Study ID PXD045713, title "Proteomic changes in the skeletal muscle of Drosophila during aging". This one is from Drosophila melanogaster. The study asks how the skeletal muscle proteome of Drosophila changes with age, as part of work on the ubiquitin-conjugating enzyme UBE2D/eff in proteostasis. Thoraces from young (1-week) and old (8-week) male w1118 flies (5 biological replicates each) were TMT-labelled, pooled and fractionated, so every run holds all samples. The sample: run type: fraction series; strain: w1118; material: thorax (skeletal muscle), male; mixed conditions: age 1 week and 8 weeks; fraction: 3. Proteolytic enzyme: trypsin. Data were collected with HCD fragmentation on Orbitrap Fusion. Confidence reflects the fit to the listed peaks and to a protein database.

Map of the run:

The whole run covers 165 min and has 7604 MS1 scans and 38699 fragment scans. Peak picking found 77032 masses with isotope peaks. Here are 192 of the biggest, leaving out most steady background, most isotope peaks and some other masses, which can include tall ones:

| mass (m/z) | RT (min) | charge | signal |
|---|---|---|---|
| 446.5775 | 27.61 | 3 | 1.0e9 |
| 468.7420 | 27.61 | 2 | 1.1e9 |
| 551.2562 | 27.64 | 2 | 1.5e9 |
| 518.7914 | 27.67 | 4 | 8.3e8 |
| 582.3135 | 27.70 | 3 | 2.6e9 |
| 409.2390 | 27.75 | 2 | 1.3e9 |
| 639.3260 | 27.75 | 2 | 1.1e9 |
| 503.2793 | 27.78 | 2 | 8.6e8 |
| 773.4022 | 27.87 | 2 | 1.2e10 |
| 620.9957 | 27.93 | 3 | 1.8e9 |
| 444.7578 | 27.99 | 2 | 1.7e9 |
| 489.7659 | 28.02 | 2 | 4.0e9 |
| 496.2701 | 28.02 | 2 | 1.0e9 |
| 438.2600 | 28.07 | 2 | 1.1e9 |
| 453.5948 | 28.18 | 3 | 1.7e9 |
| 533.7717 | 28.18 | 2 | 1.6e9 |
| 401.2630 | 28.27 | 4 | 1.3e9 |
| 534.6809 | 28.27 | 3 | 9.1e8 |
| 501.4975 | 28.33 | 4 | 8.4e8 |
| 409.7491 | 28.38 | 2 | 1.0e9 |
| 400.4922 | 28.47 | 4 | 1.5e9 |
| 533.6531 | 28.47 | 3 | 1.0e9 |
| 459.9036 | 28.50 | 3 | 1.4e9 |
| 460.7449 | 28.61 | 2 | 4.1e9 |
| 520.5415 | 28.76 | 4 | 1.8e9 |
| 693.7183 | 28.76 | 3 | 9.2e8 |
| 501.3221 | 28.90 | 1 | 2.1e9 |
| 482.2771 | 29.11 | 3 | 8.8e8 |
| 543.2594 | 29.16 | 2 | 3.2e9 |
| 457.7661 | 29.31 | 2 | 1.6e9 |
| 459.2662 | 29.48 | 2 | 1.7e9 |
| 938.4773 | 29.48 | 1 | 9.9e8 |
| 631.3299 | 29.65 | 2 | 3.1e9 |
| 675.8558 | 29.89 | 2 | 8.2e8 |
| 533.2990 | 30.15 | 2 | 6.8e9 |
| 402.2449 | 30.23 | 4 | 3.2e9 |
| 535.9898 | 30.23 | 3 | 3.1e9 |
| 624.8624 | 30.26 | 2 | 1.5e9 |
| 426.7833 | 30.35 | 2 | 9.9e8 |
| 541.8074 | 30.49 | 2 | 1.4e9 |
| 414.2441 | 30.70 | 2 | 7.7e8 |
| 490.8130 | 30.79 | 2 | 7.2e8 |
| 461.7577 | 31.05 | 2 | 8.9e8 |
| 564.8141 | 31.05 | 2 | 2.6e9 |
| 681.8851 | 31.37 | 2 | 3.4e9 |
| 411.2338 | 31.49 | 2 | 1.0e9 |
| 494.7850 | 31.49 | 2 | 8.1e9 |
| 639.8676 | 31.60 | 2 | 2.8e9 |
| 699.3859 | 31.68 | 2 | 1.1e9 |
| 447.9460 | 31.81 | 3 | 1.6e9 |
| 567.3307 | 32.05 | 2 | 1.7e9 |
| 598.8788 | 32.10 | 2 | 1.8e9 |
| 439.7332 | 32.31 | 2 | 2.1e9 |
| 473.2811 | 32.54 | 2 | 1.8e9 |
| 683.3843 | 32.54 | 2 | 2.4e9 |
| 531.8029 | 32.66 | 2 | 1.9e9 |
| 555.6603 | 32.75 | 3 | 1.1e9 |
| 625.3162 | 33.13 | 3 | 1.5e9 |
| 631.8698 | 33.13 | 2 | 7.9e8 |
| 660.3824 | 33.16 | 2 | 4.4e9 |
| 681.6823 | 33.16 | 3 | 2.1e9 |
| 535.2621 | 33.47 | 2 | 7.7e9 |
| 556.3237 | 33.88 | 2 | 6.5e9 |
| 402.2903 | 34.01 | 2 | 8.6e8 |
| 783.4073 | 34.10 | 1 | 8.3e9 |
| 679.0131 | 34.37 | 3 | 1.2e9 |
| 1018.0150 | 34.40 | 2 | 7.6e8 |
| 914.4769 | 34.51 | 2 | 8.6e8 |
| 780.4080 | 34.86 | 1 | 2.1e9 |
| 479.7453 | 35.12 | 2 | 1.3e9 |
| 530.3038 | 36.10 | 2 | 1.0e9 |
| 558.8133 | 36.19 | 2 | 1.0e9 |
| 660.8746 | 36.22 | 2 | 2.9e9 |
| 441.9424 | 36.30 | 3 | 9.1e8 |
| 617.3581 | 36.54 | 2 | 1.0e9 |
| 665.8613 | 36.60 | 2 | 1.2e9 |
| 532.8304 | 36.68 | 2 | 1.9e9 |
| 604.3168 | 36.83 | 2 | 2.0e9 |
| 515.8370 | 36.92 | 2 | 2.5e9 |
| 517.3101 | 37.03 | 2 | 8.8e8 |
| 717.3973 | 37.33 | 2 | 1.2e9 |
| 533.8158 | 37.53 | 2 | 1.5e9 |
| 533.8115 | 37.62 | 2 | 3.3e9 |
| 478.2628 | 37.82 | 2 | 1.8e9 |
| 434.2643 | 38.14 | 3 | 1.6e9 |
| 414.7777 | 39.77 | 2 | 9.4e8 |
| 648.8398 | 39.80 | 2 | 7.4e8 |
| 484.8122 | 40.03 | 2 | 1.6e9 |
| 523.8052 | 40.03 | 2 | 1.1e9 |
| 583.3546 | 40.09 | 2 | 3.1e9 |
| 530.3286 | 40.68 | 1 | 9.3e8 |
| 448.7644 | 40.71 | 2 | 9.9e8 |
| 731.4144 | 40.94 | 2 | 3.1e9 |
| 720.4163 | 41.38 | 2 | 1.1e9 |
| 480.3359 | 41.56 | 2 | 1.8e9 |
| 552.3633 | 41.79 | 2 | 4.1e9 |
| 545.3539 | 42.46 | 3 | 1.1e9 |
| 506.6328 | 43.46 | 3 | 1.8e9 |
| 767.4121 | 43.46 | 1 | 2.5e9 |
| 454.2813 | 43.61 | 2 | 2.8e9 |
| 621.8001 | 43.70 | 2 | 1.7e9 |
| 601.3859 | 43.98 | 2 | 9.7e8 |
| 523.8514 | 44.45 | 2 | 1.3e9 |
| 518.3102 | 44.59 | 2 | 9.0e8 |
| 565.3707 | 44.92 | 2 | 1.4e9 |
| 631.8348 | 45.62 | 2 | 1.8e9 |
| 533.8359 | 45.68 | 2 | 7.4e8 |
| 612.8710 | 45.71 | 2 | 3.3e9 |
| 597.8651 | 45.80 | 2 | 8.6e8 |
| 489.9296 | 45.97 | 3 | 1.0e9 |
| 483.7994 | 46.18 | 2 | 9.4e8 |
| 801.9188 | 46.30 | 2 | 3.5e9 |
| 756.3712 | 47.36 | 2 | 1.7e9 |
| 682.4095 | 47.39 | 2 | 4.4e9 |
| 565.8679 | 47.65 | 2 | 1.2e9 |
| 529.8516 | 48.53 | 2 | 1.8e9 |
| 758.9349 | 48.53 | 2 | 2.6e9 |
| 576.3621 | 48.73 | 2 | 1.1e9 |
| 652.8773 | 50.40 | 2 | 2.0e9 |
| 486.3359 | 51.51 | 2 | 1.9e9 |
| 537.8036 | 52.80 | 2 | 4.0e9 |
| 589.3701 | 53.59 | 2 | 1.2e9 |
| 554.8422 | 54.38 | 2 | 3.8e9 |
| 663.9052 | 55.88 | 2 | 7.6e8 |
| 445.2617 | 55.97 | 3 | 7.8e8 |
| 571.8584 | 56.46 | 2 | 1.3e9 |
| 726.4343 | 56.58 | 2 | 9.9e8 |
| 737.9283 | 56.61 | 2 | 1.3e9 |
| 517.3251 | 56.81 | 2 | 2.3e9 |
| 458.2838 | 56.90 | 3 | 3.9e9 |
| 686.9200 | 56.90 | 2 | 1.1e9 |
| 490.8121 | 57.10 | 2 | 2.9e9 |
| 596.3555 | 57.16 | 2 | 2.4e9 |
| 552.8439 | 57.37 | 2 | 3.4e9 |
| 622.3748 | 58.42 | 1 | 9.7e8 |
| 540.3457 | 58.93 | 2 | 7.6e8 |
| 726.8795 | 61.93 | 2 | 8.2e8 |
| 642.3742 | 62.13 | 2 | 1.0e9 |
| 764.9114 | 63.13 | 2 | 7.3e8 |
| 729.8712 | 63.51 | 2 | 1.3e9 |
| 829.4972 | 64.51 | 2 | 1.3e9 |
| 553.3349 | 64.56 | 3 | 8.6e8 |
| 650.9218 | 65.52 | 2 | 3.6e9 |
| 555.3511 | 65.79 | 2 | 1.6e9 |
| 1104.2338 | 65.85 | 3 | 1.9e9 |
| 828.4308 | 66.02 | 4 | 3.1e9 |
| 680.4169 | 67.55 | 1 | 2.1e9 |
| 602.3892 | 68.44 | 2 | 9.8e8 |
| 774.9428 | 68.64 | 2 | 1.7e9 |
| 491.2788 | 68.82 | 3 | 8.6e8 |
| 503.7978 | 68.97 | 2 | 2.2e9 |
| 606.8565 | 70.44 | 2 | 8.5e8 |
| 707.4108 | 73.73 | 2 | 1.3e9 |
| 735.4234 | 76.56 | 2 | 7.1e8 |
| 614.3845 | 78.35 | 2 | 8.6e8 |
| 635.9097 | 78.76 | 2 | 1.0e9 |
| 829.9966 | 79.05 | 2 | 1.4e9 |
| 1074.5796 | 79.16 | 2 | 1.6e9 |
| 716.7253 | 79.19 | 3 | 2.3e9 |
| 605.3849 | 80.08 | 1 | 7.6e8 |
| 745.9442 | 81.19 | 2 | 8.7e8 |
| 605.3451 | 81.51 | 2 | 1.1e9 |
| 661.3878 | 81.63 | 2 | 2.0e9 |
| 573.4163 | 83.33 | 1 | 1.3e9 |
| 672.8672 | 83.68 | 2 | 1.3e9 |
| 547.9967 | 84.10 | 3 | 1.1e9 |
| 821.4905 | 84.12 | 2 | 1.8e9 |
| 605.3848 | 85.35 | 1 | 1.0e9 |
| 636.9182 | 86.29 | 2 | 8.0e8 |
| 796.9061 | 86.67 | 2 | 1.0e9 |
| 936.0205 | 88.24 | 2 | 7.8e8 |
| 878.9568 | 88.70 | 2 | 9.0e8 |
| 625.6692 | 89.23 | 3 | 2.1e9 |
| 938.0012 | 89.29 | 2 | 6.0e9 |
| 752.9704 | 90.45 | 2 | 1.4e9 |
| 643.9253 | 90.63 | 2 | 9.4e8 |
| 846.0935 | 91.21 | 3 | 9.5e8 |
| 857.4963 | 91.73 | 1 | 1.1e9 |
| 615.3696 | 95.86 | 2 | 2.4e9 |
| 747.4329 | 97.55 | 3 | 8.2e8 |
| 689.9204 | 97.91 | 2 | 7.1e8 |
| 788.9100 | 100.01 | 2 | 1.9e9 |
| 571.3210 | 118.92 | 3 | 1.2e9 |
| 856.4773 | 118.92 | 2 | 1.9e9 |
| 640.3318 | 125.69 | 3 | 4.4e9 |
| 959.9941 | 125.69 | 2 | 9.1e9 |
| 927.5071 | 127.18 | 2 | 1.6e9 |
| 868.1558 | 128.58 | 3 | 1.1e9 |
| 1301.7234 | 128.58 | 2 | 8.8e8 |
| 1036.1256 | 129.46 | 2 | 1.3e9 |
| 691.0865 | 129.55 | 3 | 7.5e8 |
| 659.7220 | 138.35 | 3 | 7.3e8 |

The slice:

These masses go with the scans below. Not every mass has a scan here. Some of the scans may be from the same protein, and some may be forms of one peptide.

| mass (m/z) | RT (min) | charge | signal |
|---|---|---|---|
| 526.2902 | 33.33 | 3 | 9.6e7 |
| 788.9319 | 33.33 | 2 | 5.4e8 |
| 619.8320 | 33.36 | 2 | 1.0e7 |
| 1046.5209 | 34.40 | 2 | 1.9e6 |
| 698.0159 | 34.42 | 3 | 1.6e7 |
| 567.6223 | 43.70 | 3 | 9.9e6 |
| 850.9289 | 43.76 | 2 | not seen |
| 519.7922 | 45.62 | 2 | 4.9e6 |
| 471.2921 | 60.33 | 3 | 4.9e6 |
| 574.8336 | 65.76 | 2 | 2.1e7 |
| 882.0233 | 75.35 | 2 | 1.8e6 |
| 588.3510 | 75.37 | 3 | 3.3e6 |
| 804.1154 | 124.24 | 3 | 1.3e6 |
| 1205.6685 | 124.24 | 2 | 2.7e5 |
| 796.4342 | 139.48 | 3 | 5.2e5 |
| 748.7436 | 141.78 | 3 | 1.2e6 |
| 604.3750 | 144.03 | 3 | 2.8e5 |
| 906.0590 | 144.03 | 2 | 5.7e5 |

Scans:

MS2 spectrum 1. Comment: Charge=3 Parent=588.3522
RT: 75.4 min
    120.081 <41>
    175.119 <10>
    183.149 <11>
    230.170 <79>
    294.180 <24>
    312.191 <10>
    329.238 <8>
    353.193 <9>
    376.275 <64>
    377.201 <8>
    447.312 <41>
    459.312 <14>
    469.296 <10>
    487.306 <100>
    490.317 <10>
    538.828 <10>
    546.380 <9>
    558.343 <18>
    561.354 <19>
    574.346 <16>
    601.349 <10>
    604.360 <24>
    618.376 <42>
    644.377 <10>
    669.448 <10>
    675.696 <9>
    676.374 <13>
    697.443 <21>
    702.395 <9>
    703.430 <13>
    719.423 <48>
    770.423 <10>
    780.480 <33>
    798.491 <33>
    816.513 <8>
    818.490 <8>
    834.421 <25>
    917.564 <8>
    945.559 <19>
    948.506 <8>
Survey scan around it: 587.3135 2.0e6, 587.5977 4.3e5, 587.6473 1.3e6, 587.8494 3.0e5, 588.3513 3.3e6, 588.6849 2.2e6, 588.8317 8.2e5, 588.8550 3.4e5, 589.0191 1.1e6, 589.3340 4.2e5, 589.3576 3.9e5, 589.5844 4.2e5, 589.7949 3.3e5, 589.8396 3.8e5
Call: (+42.01)-SK(+229.16)PITFVTGNAK(+229.16), 99%
Annotated peaks:
b2: 487.306
tag ion: 230.170
y1: 376.275
y5: 719.423
y4: 618.376
imm F: 120.081
y2: 447.312
b5: 798.491
b5-H2O: 780.480
int. PIT-H2O: 294.180
b4: 697.443
b6: 945.559
y3: 561.354
a2: 459.312
int. PIT: 312.191
a4: 669.448
b2-H2O: 469.296
y4-NH3: 601.349
y5-NH3: 702.395
y6: 818.490
a6: 917.564

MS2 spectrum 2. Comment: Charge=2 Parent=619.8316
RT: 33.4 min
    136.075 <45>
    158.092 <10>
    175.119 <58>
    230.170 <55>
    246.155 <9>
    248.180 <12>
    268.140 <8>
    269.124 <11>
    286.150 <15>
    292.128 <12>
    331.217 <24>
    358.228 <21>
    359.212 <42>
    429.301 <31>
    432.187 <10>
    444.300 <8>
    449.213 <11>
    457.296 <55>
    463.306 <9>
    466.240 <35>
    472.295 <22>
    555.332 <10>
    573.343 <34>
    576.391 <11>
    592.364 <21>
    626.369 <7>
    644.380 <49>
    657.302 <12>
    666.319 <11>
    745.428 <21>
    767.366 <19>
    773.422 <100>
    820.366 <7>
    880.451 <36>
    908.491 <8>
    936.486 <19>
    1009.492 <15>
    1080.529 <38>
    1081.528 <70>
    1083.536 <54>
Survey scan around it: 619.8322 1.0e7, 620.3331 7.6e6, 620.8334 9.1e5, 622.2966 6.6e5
Call: (+229.16)-ELTAEYQR, 99%
Annotated peaks:
b5: 773.422
y1: 175.119
tag ion: 230.170
b4: 644.380
imm Y: 136.075
b1: 359.212
y7: 880.451
y3: 466.240
b3: 573.343
a1: 331.217
b2: 472.295
a5: 745.428
b6: 936.486
y6: 767.366
y2-NH3: 286.150
int. YQ: 292.128
y3-NH3: 449.213
y5: 666.319
b3-H2O: 555.332
y1-NH3: 158.092
a6: 908.491
a2: 444.300
b4-H2O: 626.369

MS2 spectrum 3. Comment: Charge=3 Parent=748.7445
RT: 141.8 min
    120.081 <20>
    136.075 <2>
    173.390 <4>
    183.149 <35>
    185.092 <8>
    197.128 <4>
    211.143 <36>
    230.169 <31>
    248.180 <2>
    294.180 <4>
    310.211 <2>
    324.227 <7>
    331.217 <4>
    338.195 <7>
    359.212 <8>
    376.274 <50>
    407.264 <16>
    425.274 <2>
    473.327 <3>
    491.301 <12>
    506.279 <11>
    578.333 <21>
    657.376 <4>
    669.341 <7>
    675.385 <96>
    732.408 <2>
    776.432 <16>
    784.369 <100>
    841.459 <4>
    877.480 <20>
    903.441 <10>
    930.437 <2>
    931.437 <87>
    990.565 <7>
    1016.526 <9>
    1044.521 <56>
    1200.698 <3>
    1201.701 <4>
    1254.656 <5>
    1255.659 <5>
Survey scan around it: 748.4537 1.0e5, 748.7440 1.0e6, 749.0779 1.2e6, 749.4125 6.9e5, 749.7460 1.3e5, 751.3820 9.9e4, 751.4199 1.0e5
Call: (+229.16)-EFYDFIPLLTTPSDK(+229.16), 99%
Annotated peaks:
b4: 784.369
y4: 675.385
b5: 931.437
b6: 1044.521
y1: 376.274
int. IP: 211.143
int. IP-CO: 183.149
tag ion: 230.169
y3: 578.333
y6: 877.480
imm F: 120.081
y5: 776.432
y2: 491.301
b2: 506.279
a5: 903.441
a6: 1016.526
b1: 359.212
int. PS: 185.092
y4++: 338.195
int. IPL: 324.227
y7: 990.565
b3: 669.341
b8 M+1: 1255.659
b8: 1254.656
a1: 331.217
y4-H2O: 657.376
y9 M+1: 1201.701
y9: 1200.698
imm Y: 136.075
int. PLLT: 425.274

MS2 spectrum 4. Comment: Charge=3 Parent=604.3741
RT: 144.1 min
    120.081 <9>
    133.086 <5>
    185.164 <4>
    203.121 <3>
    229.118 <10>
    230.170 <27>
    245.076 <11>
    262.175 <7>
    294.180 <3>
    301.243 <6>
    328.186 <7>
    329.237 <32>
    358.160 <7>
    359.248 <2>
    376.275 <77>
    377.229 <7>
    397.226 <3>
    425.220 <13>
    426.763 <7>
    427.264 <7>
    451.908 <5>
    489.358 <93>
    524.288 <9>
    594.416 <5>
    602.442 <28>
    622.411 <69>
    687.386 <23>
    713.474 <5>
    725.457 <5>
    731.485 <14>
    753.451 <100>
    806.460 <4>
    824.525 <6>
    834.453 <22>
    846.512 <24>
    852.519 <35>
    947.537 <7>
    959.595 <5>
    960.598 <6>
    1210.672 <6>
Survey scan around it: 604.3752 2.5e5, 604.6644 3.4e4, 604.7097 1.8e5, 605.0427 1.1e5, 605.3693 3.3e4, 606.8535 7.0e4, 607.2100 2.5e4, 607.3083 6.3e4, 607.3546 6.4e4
Call: (+229.16)-VPPVMVIDEILK(+229.16), 99%
Annotated peaks:
b5: 753.451
y2: 489.358
y1: 376.275
b4: 622.411
b6: 852.519
b1: 329.237
y3: 602.442
tag ion: 230.170
y5: 846.512
y4: 731.485
int. PPVM: 425.220
int. DE: 245.076
int. ID: 229.118
int. PPVMV: 524.288
int. VID: 328.186
int. IDE: 358.160
a6: 824.525
a1: 301.243
y4-H2O: 713.474
a4: 594.416
y6: 959.595
a5: 725.457
int. PPV: 294.180
y1-NH3: 359.248

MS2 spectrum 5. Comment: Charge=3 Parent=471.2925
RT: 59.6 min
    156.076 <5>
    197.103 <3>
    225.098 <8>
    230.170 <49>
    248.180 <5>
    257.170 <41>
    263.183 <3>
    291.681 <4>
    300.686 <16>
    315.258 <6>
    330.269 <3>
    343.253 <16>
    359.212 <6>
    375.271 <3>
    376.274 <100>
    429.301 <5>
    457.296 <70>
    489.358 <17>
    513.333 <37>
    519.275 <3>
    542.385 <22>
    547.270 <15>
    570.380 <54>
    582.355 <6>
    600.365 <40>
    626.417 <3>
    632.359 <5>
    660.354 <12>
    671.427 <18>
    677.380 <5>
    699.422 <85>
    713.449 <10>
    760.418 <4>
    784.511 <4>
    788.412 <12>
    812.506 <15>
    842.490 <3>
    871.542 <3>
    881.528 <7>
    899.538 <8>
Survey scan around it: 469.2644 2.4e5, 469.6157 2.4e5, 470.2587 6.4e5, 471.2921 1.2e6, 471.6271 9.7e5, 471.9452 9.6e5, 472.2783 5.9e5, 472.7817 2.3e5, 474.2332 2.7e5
Call: (+229.16)-LNLELSHK(+229.16), 99%
Annotated peaks:
y1: 376.274
b4: 699.422
b2: 457.296
b3: 570.380
tag ion: 230.170
y2++: 257.170
y3: 600.365
y2: 513.333
a3: 542.385
a4: 671.427
y3++: 300.686
b1: 343.253
b5: 812.506
y4: 713.449
int. SH: 225.098
b6: 899.538
b6-H2O: 881.528
y3-H2O: 582.355
a1: 315.258
a2: 429.301
y3-H2O++: 291.681
a5: 784.511
int. SH-CO: 197.103
a6: 871.542
y5: 842.490

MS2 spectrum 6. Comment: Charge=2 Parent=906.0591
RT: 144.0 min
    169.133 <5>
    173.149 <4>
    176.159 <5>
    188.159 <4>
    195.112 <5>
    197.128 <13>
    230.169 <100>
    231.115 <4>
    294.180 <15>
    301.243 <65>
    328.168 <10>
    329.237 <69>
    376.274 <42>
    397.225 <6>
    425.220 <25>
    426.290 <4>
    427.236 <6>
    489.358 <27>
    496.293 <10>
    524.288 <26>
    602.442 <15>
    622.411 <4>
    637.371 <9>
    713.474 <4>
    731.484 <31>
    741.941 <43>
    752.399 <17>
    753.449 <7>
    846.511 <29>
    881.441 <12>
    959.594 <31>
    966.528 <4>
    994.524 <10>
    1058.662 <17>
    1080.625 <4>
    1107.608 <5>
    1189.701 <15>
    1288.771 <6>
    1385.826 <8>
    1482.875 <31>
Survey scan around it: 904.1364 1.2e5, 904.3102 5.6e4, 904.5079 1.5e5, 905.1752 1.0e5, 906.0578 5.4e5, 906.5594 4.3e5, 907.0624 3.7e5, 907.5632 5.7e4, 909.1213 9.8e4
The same neutral mass as scan 4, in a different charge state and at about the same time. Shared peaks include that scan's b4, b5, y1, y2, y3, y4, y5 and y6.
Call: (+229.16)-VPPVMVIDEILK(+229.16), 99%
Annotated peaks:
tag ion: 230.169
b1: 329.237
a1: 301.243
y11++: 741.941
y1: 376.274
y11: 1482.875
y4: 731.484
y6: 959.594
y5: 846.511
y2: 489.358
int. PPVMV: 524.288
int. PPVM: 425.220
y7: 1058.662
y3: 602.442
int. PPV: 294.180
y8: 1189.701
int. PV: 197.128
int. PVM: 328.168
int. PPVMVI: 637.371
y10: 1385.826
b5: 753.449
y9: 1288.771
int. PVMV: 427.236
int. PV-CO: 169.133
int. PP: 195.112
y4-H2O: 713.474
b2: 426.290
int. VM: 231.115
b8: 1080.625
b4: 622.411

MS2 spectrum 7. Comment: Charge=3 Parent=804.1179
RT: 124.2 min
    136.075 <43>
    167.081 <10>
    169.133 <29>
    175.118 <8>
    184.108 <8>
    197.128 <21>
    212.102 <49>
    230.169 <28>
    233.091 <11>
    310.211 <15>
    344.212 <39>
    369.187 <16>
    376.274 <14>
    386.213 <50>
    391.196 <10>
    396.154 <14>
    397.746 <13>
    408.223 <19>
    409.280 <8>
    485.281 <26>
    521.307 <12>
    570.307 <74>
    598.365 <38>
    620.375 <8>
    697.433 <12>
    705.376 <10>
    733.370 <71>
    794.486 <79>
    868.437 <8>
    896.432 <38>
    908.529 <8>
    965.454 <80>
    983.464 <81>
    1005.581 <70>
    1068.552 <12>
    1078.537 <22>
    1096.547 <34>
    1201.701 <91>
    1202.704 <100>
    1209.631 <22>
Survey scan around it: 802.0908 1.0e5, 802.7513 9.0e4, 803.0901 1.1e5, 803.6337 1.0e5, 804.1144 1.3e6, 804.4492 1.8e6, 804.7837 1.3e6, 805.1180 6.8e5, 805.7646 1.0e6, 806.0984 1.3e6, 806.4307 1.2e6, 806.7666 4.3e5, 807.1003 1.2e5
Call: (+229.16)-NPEYYSIIPVPNPVIVPGGR, 99%
Annotated peaks:
y12 M+1: 1202.704
y12: 1201.701
b6: 983.464
b6-H2O: 965.454
y8: 794.486
b3: 570.307
b4: 733.370
y10: 1005.581
y4: 386.213
int. PN: 212.102
imm Y: 136.075
b1: 344.212
b5: 896.432
y6: 598.365
b7: 1096.547
int. PV-CO: 169.133
tag ion: 230.169
y5: 485.281
b7-H2O: 1078.537
b8: 1209.631
int. PV: 197.128
int. PVPN: 408.223
y4-NH3: 369.187
int. IPV: 310.211
y8++: 397.746
int. PNPVI: 521.307
a7: 1068.552
y7: 697.433
a4: 705.376
y9: 908.529
int. PNPVIV: 620.375
a5: 868.437
int. PVIV: 409.280
int. PN-CO: 184.108
y1: 175.118

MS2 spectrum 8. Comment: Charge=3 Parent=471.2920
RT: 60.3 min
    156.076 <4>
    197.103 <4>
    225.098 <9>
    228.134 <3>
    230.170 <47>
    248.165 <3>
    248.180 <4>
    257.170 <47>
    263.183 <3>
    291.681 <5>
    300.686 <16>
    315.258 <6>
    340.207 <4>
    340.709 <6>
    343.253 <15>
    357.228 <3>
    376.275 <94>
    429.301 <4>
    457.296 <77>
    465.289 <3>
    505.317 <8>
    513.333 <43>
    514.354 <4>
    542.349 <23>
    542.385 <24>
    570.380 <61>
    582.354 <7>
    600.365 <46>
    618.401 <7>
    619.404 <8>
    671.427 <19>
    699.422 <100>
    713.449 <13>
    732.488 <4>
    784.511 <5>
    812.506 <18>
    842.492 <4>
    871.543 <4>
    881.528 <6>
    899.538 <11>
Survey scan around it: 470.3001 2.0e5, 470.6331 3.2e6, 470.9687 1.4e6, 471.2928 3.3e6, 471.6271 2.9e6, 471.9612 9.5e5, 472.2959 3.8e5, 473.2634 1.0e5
The same precursor as scan 5. Recurring here: that scan's b6, y1, y2, y2++, y3, y3++, y4 and y5.
Call: (+229.16)-LNLELSHK(+229.16), 99%
Annotated peaks:
b4: 699.422
y1: 376.275
b2: 457.296
b3: 570.380
tag ion: 230.170
y2++: 257.170
y3: 600.365
y2: 513.333
a3: 542.385
a4: 671.427
b5: 812.506
y3++: 300.686
b1: 343.253
y4: 713.449
b6: 899.538
int. SH: 225.098
y3-H2O: 582.354
b6-H2O: 881.528
a1: 315.258
y3-H2O++: 291.681
a5: 784.511
a2: 429.301
y5: 842.492
a6: 871.543
int. SH-CO: 197.103
prec-H2O+++: 465.289
y4++: 357.228
int. NL: 228.134

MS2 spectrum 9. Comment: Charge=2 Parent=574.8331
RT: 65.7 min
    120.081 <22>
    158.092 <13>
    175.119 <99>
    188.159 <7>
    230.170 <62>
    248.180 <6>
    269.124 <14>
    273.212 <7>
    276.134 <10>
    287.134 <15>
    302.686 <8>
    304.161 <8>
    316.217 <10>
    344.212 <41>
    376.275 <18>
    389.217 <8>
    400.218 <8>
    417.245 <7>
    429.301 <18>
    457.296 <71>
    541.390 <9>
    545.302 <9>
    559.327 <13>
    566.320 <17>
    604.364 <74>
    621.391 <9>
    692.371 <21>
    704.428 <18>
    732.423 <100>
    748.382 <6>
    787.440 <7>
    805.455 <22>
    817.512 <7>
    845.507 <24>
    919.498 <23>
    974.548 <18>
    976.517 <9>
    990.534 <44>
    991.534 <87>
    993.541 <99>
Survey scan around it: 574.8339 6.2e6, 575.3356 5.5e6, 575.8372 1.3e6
Call: (+229.16)-NLFQIER, 99%
Annotated peaks:
b4: 732.423
y1: 175.119
b3: 604.364
b2: 457.296
tag ion: 230.170
b1: 344.212
b5: 845.507
imm F: 120.081
y6: 805.455
y5: 692.371
a2: 429.301
b6: 974.548
a4: 704.428
prec-NH3++: 566.320
y2-NH3: 287.134
y1-NH3: 158.092
int. FQ: 276.134
a1: 316.217
y4: 545.302
y2: 304.161
y3-NH3: 400.218
int. LFQ: 389.217
a5: 817.512
y6-H2O: 787.440
y3: 417.245

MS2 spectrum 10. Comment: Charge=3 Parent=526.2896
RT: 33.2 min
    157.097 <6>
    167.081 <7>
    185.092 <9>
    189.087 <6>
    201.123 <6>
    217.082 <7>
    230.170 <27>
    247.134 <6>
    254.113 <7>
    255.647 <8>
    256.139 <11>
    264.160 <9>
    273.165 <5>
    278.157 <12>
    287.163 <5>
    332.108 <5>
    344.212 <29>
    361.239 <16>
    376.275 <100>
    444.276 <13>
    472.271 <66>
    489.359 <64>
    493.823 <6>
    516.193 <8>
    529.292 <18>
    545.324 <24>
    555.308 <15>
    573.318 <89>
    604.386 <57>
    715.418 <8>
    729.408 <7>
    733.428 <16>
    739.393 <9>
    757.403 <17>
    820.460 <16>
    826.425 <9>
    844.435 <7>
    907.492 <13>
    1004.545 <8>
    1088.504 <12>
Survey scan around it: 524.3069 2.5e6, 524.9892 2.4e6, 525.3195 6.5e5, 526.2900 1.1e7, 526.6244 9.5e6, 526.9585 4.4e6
Call: (+229.16)-NQTPSSEDLK(+229.16), 99%
Annotated peaks:
y1: 376.275
b3: 573.318
b2: 472.271
y2: 489.359
y3: 604.386
b1: 344.212
tag ion: 230.170
a3: 545.324
b5: 757.403
y5: 820.460
y4: 733.428
b3-H2O: 555.308
a2: 444.276
y6: 907.492
b8: 1088.504
int. PS: 185.092
b6-H2O: 826.425
b5-H2O: 739.393
y4-H2O: 715.418
y7: 1004.545
int. PSSED: 516.193
int. SE: 217.082
a5: 729.408
int. PS-H2O: 167.081
b6: 844.435
int. PS-CO: 157.097
int. SE-CO: 189.087
int. SED: 332.108

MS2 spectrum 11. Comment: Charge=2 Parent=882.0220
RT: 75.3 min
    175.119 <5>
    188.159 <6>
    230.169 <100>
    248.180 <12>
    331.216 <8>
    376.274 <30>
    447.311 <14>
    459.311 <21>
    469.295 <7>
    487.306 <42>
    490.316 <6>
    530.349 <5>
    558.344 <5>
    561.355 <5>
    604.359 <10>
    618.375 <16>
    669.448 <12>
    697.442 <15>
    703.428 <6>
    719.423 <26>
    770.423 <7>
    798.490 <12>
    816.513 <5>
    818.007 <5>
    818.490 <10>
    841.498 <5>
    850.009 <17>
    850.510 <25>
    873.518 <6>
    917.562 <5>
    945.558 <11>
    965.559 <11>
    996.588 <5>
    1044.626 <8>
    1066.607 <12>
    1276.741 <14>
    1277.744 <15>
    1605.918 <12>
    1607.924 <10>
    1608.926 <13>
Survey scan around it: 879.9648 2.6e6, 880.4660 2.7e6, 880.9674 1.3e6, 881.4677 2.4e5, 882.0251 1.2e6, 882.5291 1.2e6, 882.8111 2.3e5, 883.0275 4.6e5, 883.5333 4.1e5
The same neutral mass as scan 1, in a different charge state and at about the same time. The peaks in common include scan 1's b5, b6, y1, y2, y3, y4, y5 and y6.
Call: (+42.01)-SK(+229.16)PITFVTGNAK(+229.16), 99%
Annotated peaks:
tag ion: 230.169
b2: 487.306
y1: 376.274
y5: 719.423
a2: 459.311
y4: 618.375
y10 M+1: 1277.744
b4: 697.442
y10: 1276.741
y2: 447.311
y8: 1066.607
a4: 669.448
b5: 798.490
y7: 965.559
b6: 945.558
y6: 818.490
b7: 1044.626
b2-H2O: 469.295
prec-NH3++: 873.518
y3: 561.355
a6: 917.562

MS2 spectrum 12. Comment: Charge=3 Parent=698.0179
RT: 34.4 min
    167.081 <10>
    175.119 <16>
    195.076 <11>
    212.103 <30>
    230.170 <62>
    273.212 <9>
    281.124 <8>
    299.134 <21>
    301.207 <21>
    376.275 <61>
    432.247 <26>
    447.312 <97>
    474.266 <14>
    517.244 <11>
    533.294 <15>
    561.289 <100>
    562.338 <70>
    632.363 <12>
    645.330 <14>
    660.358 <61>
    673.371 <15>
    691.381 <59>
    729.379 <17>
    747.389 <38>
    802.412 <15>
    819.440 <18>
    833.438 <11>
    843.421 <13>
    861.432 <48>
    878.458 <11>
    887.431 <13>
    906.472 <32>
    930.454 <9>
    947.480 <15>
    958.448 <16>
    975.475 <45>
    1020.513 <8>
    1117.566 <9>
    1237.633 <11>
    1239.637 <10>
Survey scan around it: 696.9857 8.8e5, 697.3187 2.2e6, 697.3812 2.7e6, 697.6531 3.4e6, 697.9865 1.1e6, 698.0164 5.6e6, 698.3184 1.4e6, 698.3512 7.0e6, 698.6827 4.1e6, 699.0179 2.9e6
Call: (+229.16)-AMEVSNNPNSQEDAK(+229.16), 99%
Annotated peaks:
b3: 561.289
y2: 447.312
y3: 562.338
tag ion: 230.170
b4: 660.358
y1: 376.275
y4: 691.381
b6: 861.432
b7: 975.475
b5: 747.389
y6: 906.472
int. NP: 212.103
b2: 432.247
b1: 301.207
int. PNS: 299.134
y5: 819.440
b5-H2O: 729.379
b7-NH3: 958.448
a3: 533.294
a7: 947.480
y4-H2O: 673.371
y5-NH3: 802.412
b6-H2O: 843.421
a4: 632.363
a6: 833.438
a1: 273.212
y8: 1117.566
y7: 1020.513
int. PNS-H2O: 281.124

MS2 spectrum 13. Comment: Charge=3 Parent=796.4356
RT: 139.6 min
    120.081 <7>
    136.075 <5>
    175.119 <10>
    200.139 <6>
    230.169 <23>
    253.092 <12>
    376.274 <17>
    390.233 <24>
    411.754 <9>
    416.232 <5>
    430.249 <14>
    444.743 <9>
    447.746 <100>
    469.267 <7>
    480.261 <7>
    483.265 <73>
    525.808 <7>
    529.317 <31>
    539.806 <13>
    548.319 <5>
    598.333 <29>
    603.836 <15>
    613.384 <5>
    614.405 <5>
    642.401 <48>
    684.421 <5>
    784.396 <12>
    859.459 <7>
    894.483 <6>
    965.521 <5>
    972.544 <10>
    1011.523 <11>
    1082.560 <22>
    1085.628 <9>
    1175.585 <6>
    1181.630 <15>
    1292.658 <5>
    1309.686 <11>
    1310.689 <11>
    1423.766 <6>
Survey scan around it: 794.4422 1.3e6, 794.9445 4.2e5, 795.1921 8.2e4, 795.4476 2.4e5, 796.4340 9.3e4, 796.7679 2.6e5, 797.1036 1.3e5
Call: (+229.16)-AEVIHDAIQVANIADLYFR, 99%
Annotated peaks:
b6++: 447.746
b7++: 483.265
b4: 642.401
b3: 529.317
y4: 598.333
b5++: 390.233
tag ion: 230.169
y9: 1082.560
b9++: 603.836
y10: 1181.630
b2: 430.249
b8++: 539.806
y6: 784.396
int. HD: 253.092
y11 M+1: 1310.689
y11: 1309.686
y8: 1011.523
y1: 175.119
imm F: 120.081
b6: 894.483
imm Y: 136.075
y11-NH3: 1292.658
b7: 965.521
a4: 614.405

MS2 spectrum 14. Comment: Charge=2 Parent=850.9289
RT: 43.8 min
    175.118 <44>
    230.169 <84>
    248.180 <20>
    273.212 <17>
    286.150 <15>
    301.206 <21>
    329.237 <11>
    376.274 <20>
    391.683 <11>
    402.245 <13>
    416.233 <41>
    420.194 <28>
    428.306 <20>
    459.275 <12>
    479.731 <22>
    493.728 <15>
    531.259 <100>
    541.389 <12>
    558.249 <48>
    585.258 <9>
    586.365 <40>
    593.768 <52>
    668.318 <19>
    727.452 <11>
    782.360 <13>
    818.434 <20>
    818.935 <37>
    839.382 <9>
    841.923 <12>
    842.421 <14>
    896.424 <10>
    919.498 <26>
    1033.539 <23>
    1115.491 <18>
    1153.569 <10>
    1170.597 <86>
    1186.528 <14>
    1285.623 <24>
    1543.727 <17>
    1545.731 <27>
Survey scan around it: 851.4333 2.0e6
Call: (+229.16)-ADDHNGFEAIVQR, 99%
Annotated peaks:
b3: 531.259
y10: 1170.597
tag ion: 230.169
b9++: 593.768
b8++: 558.249
y1: 175.118
b2: 416.233
y5: 586.365
b6++: 420.194
y8: 919.498
y11: 1285.623
y9: 1033.539
b1: 301.206
b4: 668.318
b8: 1115.491
a1: 273.212
y2-NH3: 286.150
b7++: 493.728
b9: 1186.528
prec-NH3++: 842.421
y3: 402.245
b5: 782.360
prec-H2O++: 841.923
y10-NH3: 1153.569
b6: 839.382
b9-NH3++: 585.258

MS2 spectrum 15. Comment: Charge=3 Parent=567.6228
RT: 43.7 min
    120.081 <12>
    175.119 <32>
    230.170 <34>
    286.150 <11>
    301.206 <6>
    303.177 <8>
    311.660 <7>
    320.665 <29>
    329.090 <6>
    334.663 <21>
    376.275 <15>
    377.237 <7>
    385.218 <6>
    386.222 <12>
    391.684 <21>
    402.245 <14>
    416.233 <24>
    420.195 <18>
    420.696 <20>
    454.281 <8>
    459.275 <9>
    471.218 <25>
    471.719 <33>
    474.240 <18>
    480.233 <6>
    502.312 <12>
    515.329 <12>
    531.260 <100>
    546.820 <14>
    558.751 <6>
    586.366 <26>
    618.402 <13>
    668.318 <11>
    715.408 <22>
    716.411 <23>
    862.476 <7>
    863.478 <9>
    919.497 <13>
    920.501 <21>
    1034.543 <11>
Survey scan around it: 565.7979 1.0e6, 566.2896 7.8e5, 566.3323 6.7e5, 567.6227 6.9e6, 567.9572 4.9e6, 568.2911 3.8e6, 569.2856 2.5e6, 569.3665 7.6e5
The same neutral mass as scan 14, in a different charge state and at about the same time. Shared peaks include that scan's b2, b3, b4, b6++, y1, y3, y5 and y8.
Call: (+229.16)-ADDHNGFEAIVQR, 99%
Annotated peaks:
b3: 531.260
tag ion: 230.170
y1: 175.119
y5: 586.366
b2: 416.233
y6: 715.408
b4++: 334.663
b5++: 391.684
b6++: 420.195
y3: 402.245
y8: 919.497
imm F: 120.081
y4: 515.329
y2-NH3: 286.150
b4: 668.318
y2: 303.177
y7: 862.476
y3-NH3: 385.218
b1: 301.206

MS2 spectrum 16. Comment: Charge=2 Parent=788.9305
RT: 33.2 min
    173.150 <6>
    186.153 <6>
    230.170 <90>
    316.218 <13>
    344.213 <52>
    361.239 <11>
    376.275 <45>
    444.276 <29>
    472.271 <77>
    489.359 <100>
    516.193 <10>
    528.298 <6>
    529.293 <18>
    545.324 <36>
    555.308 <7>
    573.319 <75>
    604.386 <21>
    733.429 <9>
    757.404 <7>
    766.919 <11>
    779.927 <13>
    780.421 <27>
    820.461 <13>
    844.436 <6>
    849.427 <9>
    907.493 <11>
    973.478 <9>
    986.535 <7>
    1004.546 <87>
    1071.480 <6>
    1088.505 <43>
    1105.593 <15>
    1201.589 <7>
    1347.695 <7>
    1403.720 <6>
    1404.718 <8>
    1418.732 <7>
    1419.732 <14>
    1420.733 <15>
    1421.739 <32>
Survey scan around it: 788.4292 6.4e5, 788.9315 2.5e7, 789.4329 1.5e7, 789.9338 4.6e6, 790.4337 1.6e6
The same neutral mass as scan 10, at another charge and at about the same time. The peaks in common include that scan's b8, y1, y2, y3, y4, y5, y6 and y7.
Call: (+229.16)-NQTPSSEDLK(+229.16), 99%
Annotated peaks:
y2: 489.359
tag ion: 230.170
y7: 1004.546
b2: 472.271
b3: 573.319
b1: 344.213
y1: 376.275
b8: 1088.505
a3: 545.324
a2: 444.276
prec-NH3++: 780.421
y3: 604.386
y8: 1105.593
y5: 820.461
a1: 316.218
prec-H2O++: 779.927
y6: 907.493
int. PSSED: 516.193
y4: 733.429
b7: 973.478
y7-H2O: 986.535
b5: 757.404
b3-H2O: 555.308
b9: 1201.589
b8-NH3: 1071.480
b6: 844.436

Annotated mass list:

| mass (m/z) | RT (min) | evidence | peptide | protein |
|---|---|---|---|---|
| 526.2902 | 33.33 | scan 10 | (+229.16)-NQTPSSEDLK(+229.16) | Treh |
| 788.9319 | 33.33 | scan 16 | (+229.16)-NQTPSSEDLK(+229.16) | Treh |
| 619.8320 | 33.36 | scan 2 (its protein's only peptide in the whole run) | (+229.16)-ELTAEYQR | dSpb1 (rests on one peptide) |
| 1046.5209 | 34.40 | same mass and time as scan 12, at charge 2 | (+229.16)-AMEVSNNPNSQEDAK(+229.16) | Pi4KIIIalpha |
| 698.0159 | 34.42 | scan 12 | (+229.16)-AMEVSNNPNSQEDAK(+229.16) | Pi4KIIIalpha |
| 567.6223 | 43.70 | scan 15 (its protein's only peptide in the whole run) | (+229.16)-ADDHNGFEAIVQR | Cpr30B (rests on one peptide) |
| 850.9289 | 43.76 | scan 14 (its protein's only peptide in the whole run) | (+229.16)-ADDHNGFEAIVQR | Cpr30B (rests on one peptide) |
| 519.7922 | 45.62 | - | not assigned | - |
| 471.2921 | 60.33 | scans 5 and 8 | (+229.16)-LNLELSHK(+229.16) | Pi4KIIIalpha |
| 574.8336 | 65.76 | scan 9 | (+229.16)-NLFQIER | mmd |
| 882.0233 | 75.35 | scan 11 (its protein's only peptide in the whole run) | (+42.01)-SK(+229.16)PITFVTGNAK(+229.16) | CG8891 (rests on one peptide) |
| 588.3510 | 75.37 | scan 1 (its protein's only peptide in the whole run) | (+42.01)-SK(+229.16)PITFVTGNAK(+229.16) | CG8891 (rests on one peptide) |
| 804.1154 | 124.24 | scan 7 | (+229.16)-NPEYYSIIPVPNPVIVPGGR | Treh |
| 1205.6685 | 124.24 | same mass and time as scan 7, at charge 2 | (+229.16)-NPEYYSIIPVPNPVIVPGGR | Treh |
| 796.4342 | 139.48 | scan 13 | (+229.16)-AEVIHDAIQVANIADLYFR | mmd |
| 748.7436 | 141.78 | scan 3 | (+229.16)-EFYDFIPLLTTPSDK(+229.16) | Jheh2 |
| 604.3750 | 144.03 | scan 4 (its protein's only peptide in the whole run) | (+229.16)-VPPVMVIDEILK(+229.16) | Trc8 (rests on one peptide) |
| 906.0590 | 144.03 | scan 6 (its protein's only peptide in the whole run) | (+229.16)-VPPVMVIDEILK(+229.16) | Trc8 (rests on one peptide) |

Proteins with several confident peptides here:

- Scans 5, 8 and 12: 2 peptides of Phosphatidylinositol 4-kinase alpha (Pi4KIIIalpha, Q9U1K8). These scans cover residues 496-503 and 1880-1894 of its 2160 residues.
- Scans 7, 10 and 16: 2 peptides of Trehalase (Treh, Q9W2M2). These scans cover residues 103-112 and 174-193 of its 596 residues.
- Scans 9 and 13: 2 peptides of Mind-meld, isoform J (mmd, X2JE21). These scans cover residues 292-310 and 351-357 of its 1484 residues.